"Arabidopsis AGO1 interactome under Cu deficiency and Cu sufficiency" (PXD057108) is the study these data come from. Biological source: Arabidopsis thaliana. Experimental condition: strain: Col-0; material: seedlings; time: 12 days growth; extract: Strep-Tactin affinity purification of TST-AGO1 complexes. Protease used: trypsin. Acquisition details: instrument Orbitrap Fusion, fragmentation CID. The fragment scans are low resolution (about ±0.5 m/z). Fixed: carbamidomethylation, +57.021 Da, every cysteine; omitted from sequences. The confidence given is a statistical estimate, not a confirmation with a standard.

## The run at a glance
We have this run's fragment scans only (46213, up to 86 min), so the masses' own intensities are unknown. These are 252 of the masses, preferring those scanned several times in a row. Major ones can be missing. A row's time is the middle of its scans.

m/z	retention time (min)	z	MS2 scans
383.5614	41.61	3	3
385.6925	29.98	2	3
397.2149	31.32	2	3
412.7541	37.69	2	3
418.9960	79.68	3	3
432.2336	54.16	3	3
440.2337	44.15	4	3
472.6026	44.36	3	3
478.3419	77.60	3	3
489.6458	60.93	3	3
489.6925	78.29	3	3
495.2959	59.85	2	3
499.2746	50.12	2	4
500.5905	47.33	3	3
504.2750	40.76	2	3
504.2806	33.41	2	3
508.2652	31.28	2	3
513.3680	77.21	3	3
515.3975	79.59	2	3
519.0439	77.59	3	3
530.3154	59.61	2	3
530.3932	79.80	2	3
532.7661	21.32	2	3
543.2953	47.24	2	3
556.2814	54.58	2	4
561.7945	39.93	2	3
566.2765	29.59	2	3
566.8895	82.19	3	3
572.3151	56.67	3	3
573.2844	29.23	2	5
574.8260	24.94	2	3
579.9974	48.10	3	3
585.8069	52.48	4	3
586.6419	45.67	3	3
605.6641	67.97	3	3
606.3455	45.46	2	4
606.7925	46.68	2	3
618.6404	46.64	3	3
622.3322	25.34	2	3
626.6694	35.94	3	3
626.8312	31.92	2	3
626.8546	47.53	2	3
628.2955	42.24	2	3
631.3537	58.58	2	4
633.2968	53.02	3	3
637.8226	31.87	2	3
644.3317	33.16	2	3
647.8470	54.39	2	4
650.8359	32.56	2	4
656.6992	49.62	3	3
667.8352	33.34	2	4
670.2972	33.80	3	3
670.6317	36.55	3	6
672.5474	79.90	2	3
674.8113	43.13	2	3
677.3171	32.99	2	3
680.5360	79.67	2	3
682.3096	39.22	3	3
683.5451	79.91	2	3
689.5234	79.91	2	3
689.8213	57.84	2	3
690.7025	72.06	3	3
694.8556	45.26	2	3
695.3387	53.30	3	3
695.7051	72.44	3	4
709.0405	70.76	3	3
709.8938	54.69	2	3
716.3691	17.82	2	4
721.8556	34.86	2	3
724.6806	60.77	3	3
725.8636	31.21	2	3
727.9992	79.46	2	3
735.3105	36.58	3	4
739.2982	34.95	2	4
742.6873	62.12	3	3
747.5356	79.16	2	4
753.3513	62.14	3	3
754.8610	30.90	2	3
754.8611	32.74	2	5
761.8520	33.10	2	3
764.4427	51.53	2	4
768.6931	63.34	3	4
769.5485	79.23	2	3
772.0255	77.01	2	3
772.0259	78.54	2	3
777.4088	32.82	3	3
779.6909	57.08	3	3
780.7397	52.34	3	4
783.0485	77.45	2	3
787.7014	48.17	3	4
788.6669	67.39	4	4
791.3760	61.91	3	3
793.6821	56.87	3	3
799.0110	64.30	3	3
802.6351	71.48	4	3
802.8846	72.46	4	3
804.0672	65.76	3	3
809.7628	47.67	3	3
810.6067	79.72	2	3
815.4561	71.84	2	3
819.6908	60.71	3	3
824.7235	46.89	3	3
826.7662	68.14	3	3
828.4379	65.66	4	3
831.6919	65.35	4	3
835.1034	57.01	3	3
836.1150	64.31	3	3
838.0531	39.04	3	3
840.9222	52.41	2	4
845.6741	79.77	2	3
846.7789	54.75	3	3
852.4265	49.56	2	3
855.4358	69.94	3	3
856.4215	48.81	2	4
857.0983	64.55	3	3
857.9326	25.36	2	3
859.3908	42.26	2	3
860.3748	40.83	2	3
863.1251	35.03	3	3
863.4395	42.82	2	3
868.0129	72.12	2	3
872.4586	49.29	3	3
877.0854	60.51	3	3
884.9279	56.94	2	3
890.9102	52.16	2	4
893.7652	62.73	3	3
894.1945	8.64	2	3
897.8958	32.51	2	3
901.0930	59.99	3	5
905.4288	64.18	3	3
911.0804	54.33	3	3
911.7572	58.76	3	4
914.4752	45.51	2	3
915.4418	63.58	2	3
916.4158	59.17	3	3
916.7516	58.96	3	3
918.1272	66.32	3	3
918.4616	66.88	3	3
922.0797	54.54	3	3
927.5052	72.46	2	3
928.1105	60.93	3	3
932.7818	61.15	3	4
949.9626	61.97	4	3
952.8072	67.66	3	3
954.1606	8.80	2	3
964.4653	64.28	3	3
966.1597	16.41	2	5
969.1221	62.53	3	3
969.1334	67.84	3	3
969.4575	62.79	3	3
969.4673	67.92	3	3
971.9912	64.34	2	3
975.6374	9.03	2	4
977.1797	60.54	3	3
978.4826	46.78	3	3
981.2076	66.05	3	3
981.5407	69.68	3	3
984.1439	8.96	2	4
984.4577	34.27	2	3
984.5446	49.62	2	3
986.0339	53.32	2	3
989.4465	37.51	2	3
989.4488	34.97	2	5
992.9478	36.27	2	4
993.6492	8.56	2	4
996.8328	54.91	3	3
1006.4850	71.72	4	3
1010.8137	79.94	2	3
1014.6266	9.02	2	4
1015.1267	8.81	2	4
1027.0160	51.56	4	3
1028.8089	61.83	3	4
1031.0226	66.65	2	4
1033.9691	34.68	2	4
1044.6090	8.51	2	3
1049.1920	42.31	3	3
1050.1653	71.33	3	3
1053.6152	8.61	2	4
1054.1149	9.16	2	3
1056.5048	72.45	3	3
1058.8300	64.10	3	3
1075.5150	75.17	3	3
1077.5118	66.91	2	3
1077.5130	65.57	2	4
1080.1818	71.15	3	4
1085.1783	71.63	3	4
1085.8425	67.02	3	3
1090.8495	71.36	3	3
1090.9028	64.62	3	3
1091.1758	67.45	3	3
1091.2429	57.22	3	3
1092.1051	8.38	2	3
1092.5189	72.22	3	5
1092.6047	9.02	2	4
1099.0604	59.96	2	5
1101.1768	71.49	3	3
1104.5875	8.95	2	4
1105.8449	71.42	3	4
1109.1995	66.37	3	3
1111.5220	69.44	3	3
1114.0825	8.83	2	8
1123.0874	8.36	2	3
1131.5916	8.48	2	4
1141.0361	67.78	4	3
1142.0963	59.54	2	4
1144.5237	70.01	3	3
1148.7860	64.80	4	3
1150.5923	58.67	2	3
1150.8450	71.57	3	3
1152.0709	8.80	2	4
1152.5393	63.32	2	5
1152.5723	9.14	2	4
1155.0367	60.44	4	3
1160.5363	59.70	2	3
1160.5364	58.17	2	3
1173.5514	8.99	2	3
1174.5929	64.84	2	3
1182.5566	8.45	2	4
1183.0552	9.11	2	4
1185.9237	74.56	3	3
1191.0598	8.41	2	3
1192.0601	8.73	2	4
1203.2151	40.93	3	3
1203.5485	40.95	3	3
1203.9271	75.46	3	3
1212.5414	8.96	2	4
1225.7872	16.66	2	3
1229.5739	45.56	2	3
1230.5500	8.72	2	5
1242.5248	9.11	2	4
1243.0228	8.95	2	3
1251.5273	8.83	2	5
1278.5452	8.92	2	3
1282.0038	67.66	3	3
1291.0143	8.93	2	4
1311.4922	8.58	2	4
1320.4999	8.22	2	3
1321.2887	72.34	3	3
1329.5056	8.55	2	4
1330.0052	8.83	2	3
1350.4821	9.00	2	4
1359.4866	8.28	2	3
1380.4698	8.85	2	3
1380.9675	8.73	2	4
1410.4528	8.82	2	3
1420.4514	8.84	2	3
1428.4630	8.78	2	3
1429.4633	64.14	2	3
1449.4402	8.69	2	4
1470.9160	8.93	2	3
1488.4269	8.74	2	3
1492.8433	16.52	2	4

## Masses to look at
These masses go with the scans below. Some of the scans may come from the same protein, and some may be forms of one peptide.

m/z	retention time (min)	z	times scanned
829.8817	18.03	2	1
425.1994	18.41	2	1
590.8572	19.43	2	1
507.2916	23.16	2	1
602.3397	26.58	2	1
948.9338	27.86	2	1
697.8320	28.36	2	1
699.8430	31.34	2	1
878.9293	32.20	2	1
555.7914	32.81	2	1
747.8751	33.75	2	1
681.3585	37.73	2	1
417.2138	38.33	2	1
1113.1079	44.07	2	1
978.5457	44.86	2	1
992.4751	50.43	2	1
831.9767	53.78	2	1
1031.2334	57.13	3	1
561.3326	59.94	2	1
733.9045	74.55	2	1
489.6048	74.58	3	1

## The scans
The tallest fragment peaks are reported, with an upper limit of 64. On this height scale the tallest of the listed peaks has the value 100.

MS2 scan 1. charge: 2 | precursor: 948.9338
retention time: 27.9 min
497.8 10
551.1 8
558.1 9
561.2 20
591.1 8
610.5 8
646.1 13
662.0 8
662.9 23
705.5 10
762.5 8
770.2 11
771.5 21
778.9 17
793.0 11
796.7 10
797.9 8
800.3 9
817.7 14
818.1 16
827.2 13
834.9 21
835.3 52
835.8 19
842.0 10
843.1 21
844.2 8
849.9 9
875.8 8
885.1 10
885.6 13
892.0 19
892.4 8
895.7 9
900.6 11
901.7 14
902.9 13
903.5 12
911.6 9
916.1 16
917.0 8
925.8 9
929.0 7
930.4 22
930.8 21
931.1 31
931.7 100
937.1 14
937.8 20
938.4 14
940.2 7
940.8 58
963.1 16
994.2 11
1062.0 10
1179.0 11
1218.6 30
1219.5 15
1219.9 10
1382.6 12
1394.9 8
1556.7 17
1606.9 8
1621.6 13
Marked peaks: 940.8 p-NH3 2+, 835.3 y14 2+, 1218.6 y10, 561.2 y4, 892.0 y15 2+, 1219.5 y10 M+1, 1621.6 b14
Assignment: NNISSYPQETSDREEK - very likely

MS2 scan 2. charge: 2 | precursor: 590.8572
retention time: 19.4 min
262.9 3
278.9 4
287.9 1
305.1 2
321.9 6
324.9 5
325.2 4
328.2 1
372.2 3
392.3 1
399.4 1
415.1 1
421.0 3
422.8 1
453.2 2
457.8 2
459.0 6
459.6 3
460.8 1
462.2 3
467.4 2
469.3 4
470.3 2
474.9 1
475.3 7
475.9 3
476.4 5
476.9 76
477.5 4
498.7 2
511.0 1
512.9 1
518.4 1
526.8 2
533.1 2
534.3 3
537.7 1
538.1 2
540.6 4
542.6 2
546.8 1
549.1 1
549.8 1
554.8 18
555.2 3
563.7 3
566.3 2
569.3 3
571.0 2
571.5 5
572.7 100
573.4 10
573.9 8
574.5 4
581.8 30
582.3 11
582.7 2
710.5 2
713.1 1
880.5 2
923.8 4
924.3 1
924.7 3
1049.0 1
Marked peaks: 581.8 p-H2O 2+, 469.3 y5, 470.3 y5 M+1
Assignment: EKNVIKPAPGK - very likely

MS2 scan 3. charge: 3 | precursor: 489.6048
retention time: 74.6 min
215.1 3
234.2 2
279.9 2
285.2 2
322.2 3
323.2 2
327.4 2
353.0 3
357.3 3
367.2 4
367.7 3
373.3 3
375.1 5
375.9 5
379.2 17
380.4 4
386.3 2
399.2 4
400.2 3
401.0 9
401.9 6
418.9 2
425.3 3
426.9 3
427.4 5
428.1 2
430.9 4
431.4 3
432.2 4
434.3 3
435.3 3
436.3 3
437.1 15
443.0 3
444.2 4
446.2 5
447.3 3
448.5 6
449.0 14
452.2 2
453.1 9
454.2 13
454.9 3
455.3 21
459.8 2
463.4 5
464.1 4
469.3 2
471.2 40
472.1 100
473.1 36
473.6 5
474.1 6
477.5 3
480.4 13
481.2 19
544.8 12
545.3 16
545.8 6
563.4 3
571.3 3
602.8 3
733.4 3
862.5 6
Marked peaks: 379.2 y3, 544.8 b10 2+, 862.5 b8, 380.4 y3 M+1, 322.2 y2, 733.4 y6
Assignment: TYVDALAQILGFR - very likely

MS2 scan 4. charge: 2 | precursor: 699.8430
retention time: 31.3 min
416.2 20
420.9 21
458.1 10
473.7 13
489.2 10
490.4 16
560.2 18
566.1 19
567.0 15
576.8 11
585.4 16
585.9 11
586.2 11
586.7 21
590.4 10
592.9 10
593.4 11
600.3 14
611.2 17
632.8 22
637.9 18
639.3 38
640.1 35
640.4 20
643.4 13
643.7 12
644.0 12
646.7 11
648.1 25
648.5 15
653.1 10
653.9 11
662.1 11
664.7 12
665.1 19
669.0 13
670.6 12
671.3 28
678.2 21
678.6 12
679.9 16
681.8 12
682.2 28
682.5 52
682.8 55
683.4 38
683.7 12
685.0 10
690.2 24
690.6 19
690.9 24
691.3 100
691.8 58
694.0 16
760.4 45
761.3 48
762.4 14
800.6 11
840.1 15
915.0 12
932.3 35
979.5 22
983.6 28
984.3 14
Marked peaks: 760.4 y6, 639.3 b5, 932.3 y8, 690.9 p-H2O 2+, 416.2 y3
Assignment: YFRGDTNELQR - very likely

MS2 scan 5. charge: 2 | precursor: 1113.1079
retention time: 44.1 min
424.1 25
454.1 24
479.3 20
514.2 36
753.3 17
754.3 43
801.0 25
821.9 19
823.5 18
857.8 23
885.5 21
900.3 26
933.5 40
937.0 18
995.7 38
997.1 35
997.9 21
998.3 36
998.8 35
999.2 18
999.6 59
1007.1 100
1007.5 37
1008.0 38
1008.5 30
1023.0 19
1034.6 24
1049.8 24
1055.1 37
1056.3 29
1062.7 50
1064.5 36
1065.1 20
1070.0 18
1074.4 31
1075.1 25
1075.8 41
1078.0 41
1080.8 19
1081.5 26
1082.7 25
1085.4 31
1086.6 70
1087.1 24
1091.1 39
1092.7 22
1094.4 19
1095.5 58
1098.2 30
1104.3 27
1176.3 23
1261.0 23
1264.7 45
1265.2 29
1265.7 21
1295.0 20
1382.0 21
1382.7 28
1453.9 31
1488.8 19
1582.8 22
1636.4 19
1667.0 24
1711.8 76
Marked peaks: 1711.8 b16, 1264.7 y12, 933.5 b18 2+ or a9, 514.2 y5, 1453.9 b14, 1104.3 p-H2O 2+, 900.3 y8, 1582.8 b15, 1070.0 y20 2+
Assignment: SGLGYTIIRPGPLKEEPGGQR - very likely

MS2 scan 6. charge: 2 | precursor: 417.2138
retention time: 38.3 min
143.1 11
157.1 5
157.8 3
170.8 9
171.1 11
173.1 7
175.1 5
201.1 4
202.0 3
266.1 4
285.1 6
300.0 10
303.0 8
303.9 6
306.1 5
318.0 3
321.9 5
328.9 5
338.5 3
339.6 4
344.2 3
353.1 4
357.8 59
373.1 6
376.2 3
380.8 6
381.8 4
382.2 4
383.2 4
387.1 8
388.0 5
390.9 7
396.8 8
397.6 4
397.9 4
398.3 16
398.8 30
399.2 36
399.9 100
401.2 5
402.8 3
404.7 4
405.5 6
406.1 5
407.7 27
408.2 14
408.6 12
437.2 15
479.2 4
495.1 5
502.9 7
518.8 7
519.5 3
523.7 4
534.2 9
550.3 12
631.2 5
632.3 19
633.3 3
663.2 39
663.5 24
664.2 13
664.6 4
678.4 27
Marked peaks: 663.2 y5, 408.2 p-H2O 2+, 143.1 a2, 171.1 b2, 300.0 b3, 534.2 y4, 175.1 y1, 306.1 y2
Assignment: AVEDLMR - toss-up

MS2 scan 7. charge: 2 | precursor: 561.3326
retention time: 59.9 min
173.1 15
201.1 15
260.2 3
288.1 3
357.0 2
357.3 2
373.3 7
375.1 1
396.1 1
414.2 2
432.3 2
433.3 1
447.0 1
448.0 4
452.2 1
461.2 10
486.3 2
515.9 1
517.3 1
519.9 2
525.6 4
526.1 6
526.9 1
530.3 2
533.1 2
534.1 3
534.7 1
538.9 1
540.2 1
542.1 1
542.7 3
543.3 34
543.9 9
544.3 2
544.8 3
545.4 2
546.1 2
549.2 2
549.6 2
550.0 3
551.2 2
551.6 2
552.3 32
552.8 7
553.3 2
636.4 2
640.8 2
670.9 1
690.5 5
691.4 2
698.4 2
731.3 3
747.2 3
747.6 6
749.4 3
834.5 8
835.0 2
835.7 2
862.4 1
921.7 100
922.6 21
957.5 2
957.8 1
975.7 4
Marked peaks: 921.7 y9, 543.3 y5, 552.3 p-H2O 2+, 922.6 y9 M+1, 201.1 b2, 173.1 a2, 461.2 y9 2+, 834.5 y8, 373.3 y3, 747.6 y7, 690.5 y6, 975.7 b10, 749.4 b8, 288.1 b3, 551.2 a6, 432.3 b5, 691.4 y6 M+1
Assignment: SISSGFGILLK - near certain

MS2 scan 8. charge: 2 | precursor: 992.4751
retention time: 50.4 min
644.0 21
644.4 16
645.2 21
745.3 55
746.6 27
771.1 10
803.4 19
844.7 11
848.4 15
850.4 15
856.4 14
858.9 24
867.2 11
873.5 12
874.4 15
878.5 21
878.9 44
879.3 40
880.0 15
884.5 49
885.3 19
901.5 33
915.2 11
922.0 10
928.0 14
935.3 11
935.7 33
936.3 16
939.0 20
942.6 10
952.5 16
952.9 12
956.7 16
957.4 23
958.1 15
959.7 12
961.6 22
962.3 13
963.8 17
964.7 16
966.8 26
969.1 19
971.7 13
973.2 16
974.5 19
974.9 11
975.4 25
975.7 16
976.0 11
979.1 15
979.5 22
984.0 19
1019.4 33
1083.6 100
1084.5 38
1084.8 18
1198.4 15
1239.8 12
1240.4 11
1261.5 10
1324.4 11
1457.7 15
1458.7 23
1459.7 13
Marked peaks: 1083.6 y9, 745.3 y6, 884.5 b8-NH3, 878.9 y15 2+, 1084.5 y9 M+1, 935.7 y16 2+, 901.5 b8, 885.3 b8-NH3 M+1, 644.4 y5, 1457.7 y12, 856.4 y7-NH3, 1239.8 b11, 873.5 y7
Assignment: NNGQITCLPLQTPCPDR - very likely

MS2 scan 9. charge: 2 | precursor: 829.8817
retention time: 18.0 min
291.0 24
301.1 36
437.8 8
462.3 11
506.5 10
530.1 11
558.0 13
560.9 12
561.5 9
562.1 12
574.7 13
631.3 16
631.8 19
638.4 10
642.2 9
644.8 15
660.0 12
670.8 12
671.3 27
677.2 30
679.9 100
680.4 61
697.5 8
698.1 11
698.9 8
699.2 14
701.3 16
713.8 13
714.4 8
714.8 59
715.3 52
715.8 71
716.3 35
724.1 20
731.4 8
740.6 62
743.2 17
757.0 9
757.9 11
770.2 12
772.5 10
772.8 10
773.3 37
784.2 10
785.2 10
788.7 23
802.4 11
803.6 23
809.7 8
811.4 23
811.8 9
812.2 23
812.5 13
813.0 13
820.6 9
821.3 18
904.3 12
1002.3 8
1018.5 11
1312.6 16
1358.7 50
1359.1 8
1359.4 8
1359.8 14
Marked peaks: 679.9 y12 2+, 1358.7 y12, 301.1 b2, 701.3 y6-H2O, 1312.6 b11, 631.3 y11 2+, 904.3 y8, 1018.5 y9
Assignment: YHPDKNQGNEEATR - very likely

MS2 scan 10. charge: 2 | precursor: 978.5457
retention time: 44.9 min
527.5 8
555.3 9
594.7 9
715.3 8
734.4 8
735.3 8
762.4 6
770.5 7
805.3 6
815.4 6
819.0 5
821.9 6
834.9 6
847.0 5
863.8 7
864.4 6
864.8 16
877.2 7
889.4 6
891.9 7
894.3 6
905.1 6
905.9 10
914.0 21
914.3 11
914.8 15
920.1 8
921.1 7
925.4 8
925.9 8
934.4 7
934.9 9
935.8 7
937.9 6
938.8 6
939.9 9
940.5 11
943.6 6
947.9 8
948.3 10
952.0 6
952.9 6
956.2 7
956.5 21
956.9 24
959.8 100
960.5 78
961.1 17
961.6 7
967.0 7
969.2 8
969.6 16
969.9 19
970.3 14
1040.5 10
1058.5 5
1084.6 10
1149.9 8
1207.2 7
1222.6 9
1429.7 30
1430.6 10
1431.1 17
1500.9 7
Marked peaks: 1429.7 y14, 969.6 p-H2O 2+, 1430.6 y14 M+1, 555.3 y5, 715.3 y14 2+, 527.5 b5, 1500.9 y15
Assignment: KLDVAPPSPQSPPSPPTLK - very likely

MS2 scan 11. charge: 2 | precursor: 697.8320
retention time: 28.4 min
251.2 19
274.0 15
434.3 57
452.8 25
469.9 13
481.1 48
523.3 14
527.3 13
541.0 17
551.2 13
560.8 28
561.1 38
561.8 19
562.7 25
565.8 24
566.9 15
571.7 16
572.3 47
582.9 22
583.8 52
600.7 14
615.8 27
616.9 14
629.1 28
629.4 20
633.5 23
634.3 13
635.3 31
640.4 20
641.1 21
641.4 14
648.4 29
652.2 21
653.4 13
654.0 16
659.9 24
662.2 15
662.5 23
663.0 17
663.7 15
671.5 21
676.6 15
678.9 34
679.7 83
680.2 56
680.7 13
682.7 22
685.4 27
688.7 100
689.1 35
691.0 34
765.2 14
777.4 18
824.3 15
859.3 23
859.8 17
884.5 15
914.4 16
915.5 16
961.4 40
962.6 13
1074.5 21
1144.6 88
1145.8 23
Marked peaks: 688.7 p-H2O 2+, 1144.6 y10, 434.3 y4, 481.1 b4, 961.4 b8, 648.4 y6, 1074.5 b9, 629.4 y11 2+, 251.2 b2, 777.4 y7, 914.4 y8, 962.6 b8 M+1
Assignment: HLDDHEVDISSK - near certain

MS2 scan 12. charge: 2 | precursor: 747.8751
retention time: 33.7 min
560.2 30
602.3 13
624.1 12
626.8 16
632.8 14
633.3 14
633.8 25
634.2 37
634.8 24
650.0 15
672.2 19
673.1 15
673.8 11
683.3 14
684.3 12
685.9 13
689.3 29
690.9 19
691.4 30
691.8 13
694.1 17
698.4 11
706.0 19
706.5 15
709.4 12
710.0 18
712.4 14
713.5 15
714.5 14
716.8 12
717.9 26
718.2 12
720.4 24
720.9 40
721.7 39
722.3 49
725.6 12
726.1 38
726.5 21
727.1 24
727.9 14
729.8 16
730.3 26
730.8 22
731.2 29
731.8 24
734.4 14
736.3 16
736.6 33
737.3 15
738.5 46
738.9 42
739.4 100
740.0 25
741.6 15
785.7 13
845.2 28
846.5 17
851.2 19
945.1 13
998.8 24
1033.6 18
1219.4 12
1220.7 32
Marked peaks: nothing assigned
Assignment: not identified

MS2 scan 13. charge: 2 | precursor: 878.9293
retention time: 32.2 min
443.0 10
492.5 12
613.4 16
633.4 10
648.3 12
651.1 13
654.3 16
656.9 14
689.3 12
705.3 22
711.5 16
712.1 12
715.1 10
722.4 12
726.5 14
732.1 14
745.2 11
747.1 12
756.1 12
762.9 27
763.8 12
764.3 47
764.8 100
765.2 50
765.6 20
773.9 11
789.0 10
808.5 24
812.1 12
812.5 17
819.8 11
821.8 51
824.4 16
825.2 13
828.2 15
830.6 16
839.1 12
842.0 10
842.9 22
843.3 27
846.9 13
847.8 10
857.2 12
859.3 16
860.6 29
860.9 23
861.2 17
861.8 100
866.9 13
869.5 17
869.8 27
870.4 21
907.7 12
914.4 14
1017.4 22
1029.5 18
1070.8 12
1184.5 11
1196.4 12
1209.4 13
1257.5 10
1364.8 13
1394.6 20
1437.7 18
Against scan 11, this peptide measures about 362.19 Da heavier. Shared peaks include scan 11's y6 and y8. Shifted by that mass: that scan's b2 to 613.4 (b5 here), b4 to 843.3 (b7 here).
Marked peaks: 843.3 b7, 869.8 p-H2O 2+, 1394.6 y12, 1029.5 y9, 613.4 b5, 914.4 y8, 648.3 y6, 1257.5 y11
Assignment: SFKHLDDHEVDISSK - very likely

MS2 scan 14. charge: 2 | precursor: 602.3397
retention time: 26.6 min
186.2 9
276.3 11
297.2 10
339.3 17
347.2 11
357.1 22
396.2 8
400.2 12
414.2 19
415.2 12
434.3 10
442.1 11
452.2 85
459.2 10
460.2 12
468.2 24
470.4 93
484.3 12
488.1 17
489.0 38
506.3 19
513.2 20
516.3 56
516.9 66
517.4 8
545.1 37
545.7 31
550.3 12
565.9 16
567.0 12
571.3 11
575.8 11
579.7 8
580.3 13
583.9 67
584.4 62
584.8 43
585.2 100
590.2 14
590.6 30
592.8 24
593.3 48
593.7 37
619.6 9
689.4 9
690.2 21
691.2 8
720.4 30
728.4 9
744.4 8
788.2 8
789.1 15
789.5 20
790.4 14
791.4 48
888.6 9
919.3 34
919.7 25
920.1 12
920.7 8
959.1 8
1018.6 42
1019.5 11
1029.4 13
Marked peaks: 585.2 b6, 593.3 p-H2O 2+, 791.4 y7, 1018.6 y9, 919.3 y8, 720.4 y6, 506.3 y4, 1029.4 b10, 484.3 b5, 460.2 y8 2+, 1019.5 y9 M+1, 276.3 y2, 186.2 b2, 396.2 b4-NH3 or y7 2+
Assignment: GKVQATLTETR - near certain

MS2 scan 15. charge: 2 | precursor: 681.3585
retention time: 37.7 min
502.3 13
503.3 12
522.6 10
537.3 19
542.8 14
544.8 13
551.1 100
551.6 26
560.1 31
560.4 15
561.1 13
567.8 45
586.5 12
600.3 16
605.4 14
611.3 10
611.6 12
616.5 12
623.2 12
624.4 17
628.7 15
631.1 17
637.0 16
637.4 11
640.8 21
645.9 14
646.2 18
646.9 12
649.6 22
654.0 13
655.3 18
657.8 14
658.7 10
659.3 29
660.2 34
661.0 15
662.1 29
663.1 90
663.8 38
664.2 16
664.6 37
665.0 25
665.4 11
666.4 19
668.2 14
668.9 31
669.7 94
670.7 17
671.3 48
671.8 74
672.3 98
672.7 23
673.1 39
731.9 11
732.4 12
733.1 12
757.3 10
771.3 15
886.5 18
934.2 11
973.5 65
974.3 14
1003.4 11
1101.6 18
Marked peaks: 672.3 p-H2O 2+, 973.5 y9, 537.3 y5, 1101.6 y10, 886.5 y8, 605.4 b5, 974.3 y9 M+1, 757.3 y7
Assignment: FIKSEGYGGLYK - near certain

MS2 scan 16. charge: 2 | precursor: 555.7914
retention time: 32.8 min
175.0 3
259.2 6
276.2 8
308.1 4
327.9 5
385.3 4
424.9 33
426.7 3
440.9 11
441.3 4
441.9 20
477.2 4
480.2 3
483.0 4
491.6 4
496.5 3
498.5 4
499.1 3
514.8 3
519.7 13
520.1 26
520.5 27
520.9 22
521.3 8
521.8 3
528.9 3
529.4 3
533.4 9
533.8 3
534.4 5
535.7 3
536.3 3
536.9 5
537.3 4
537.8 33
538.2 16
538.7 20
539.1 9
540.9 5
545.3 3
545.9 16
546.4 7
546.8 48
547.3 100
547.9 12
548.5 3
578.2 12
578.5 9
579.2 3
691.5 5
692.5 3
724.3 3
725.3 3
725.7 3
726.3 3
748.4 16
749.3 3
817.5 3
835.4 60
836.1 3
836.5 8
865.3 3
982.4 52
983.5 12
Marked peaks: 547.3 p-H2O 2+, 835.4 y8, 982.4 y9, 748.4 y7, 578.2 y5, 983.5 y9 M+1, 533.4 b5, 521.3 y4, 276.2 b2, 259.2 b2-NH3, 691.5 y6, 749.3 y7 M+1, 175.0 y1, 692.5 y6 M+1
Assignment: KFSGLGQMSR - near certain

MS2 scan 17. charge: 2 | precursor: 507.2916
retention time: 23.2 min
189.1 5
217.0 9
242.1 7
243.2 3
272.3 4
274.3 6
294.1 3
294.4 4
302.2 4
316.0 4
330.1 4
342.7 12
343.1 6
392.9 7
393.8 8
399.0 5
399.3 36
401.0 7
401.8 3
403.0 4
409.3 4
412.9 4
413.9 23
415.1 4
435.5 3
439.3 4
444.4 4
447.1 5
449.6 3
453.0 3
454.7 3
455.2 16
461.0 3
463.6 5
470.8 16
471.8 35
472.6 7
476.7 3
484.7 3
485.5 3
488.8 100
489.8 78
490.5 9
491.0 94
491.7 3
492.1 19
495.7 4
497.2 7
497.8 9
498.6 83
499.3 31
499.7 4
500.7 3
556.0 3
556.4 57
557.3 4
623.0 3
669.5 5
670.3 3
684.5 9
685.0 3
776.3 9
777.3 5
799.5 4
Marked peaks: 498.6 p-H2O 2+, 556.4 y6, 399.3 y8 2+, 499.3 y5, 342.7 y7 2+, 684.5 y7, 217.0 b2, 497.2 b5-H2O, 189.1 a2, 557.3 y6 M+1, 330.1 b3, 272.3 y2, 302.2 a3
Assignment: SEIKGGAVPR - near certain

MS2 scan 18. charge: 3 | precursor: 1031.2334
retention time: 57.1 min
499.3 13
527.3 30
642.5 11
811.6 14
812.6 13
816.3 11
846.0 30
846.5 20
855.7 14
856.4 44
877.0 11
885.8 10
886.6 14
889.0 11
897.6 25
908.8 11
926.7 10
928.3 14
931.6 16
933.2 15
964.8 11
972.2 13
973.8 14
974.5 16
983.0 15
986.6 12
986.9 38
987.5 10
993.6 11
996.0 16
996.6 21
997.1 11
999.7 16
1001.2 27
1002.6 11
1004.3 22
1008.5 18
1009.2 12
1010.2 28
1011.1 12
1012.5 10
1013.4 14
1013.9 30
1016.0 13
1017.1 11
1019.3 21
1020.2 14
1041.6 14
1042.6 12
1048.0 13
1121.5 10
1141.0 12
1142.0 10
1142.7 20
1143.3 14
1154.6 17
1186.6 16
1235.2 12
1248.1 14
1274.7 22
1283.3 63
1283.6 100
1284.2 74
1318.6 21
Marked peaks: 1283.6 y25 2+, 986.9 y19 2+, 527.3 b5, 846.0 y16 2+, 1318.6 y26 2+, 1142.7 y22 2+, 1154.6 y11, 1041.6 y10, 811.6 y8, 926.7 y9
Assignment: KLDVAPPSPQSPPSPPTLKLDDVNPVGLGR - very likely

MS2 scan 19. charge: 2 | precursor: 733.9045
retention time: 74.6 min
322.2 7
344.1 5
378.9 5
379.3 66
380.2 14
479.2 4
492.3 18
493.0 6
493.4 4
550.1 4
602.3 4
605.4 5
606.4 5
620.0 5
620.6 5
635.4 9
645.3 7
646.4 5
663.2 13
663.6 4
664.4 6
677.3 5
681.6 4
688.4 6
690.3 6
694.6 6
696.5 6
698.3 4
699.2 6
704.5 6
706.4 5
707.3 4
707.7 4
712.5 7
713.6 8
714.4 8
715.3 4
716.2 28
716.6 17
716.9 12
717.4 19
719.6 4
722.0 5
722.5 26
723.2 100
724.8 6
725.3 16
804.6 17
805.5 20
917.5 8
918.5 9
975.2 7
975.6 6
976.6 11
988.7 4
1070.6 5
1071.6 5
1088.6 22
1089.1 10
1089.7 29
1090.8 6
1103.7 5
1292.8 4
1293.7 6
Marked peaks: 379.3 y3, 1088.6 b10, 492.3 y4, 804.6 y7, 380.2 y3 M+1, 663.2 b6, 635.4 a6, 917.5 y8, 322.2 y2, 645.3 b6-H2O, 975.6 b9, 605.4 y5, 1071.6 b10-NH3, 1070.6 b10-H2O, 706.4 a7, 1103.7 y10, 988.7 y9, 550.1 b5, 1292.8 b12, 479.2 b4
Assignment: TYVDALAQILGFR - near certain

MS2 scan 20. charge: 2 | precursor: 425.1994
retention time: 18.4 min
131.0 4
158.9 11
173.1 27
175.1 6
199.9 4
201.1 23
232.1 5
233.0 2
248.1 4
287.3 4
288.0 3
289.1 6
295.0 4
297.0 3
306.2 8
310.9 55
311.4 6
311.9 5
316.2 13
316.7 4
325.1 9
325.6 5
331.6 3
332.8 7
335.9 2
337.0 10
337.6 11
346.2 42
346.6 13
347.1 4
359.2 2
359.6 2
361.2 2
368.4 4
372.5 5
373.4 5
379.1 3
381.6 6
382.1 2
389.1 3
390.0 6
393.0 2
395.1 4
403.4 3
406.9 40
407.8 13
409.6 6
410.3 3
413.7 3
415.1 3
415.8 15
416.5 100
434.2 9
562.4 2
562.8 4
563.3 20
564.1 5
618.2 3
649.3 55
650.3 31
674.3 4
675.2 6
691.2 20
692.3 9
Marked peaks: 416.5 p-H2O 2+, 346.2 y5 2+, 563.3 y4, 691.2 y5, 158.9 b2, 692.3 y5 M+1, 434.2 y3, 306.2 y2, 289.1 y2-NH3, 175.1 y1, 675.2 b6, 131.0 a2, 287.3 b3, 674.3 y5-NH3
Assignment: SAQEQMR - near certain

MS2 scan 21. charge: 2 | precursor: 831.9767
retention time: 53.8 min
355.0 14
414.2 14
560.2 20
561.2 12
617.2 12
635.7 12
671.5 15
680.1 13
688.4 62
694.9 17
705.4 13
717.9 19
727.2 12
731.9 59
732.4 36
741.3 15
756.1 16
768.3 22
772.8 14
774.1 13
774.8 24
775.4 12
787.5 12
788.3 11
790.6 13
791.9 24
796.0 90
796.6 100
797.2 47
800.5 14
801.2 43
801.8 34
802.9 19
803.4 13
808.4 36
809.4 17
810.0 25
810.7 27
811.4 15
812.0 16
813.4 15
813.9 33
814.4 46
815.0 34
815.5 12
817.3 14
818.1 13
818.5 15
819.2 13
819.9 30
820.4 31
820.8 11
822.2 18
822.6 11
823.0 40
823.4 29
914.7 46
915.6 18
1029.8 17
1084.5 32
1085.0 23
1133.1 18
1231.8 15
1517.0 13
Against scan 7, this peptide measures about 541.29 Da heavier. Moved by the same mass, divided by the ion's charge: that scan's b10 to 1517.0 (b15 here), y3 to 914.7 (y8 here), y5 to 1084.5 (y10 here), y6 to 1231.8 (y11 here), y9 2+ to 731.9 (y14 2+ here).
Marked peaks: 688.4 y6, 731.9 y14 2+, 914.7 y8, 823.0 p-H2O 2+, 801.8 y7, 1084.5 y10, 560.2 y5, 802.9 y7 M+1, 915.6 y8 M+1, 1231.8 y11, 414.2 b5-H2O, 1517.0 b15
Assignment: SISSGFGILLKEQGVK - near certain

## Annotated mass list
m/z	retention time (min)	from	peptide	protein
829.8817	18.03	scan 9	YHPDKNQGNEEATR	ERDJ3B
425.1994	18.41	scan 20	SAQEQMR	At4g32130
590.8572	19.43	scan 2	EKNVIKPAPGK	ERDJ3B
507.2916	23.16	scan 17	SEIKGGAVPR	CPEFG
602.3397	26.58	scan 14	GKVQATLTETR	At4g32130
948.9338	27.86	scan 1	NNISSYPQETSDREEK	KIN13A
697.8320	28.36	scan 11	HLDDHEVDISSK	ERDJ3B
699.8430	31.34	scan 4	YFRGDTNELQR	At1g33811
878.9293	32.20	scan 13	SFKHLDDHEVDISSK	ERDJ3B
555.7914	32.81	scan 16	KFSGLGQMSR	HCF173
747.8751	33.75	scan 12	unknown	-
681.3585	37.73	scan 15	FIKSEGYGGLYK	MPT3
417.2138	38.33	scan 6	AVEDLMR (uncertain)	KIN13A, if the peptide is right
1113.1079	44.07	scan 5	SGLGYTIIRPGPLKEEPGGQR	HCF173
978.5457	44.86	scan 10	KLDVAPPSPQSPPSPPTLK	HCF173
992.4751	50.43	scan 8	NNGQITCLPLQTPCPDR	At1g33811
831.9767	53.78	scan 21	SISSGFGILLKEQGVK	MPT3
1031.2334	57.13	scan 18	KLDVAPPSPQSPPSPPTLKLDDVNPVGLGR	HCF173
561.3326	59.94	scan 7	SISSGFGILLK	MPT3
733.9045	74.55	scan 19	TYVDALAQILGFR	At1g33811
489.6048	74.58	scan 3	TYVDALAQILGFR	At1g33811

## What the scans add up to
- Scans 2, 9, 11 and 13: 4 peptides of DnaJ protein ERDJ3B (ERDJ3B, Q9LZK5). These scans cover residues 53-66, 160-170 and 280-294 of its 346 residues.
- Scans 3, 4, 8 and 19: 3 peptides of GDSL esterase/lipase At1g33811 (At1g33811, Q8L5Z1). These scans cover residues 79-91, 149-159 and 313-329 of its 370 residues.
- Scans 5, 10, 16 and 18: 4 peptides of Protein HIGH CHLOROPHYLL FLUORESCENCE PHENOTYPE 173, chloroplastic (HCF173, Q8W4D6). These scans cover residues 82-111, 123-132 and 501-521 of its 598 residues.
- Scans 7, 15 and 21: 3 peptides of Mitochondrial phosphate carrier protein 3, mitochondrial (MPT3, Q9FMU6). These scans cover residues 115-130 and 220-231 of its 375 residues.
- Scans 14 and 20: 2 peptides of ER membrane protein complex subunit 7 homolog (At4g32130, Q8VY97). These scans cover residues 110-120 and 181-187 of its 202 residues.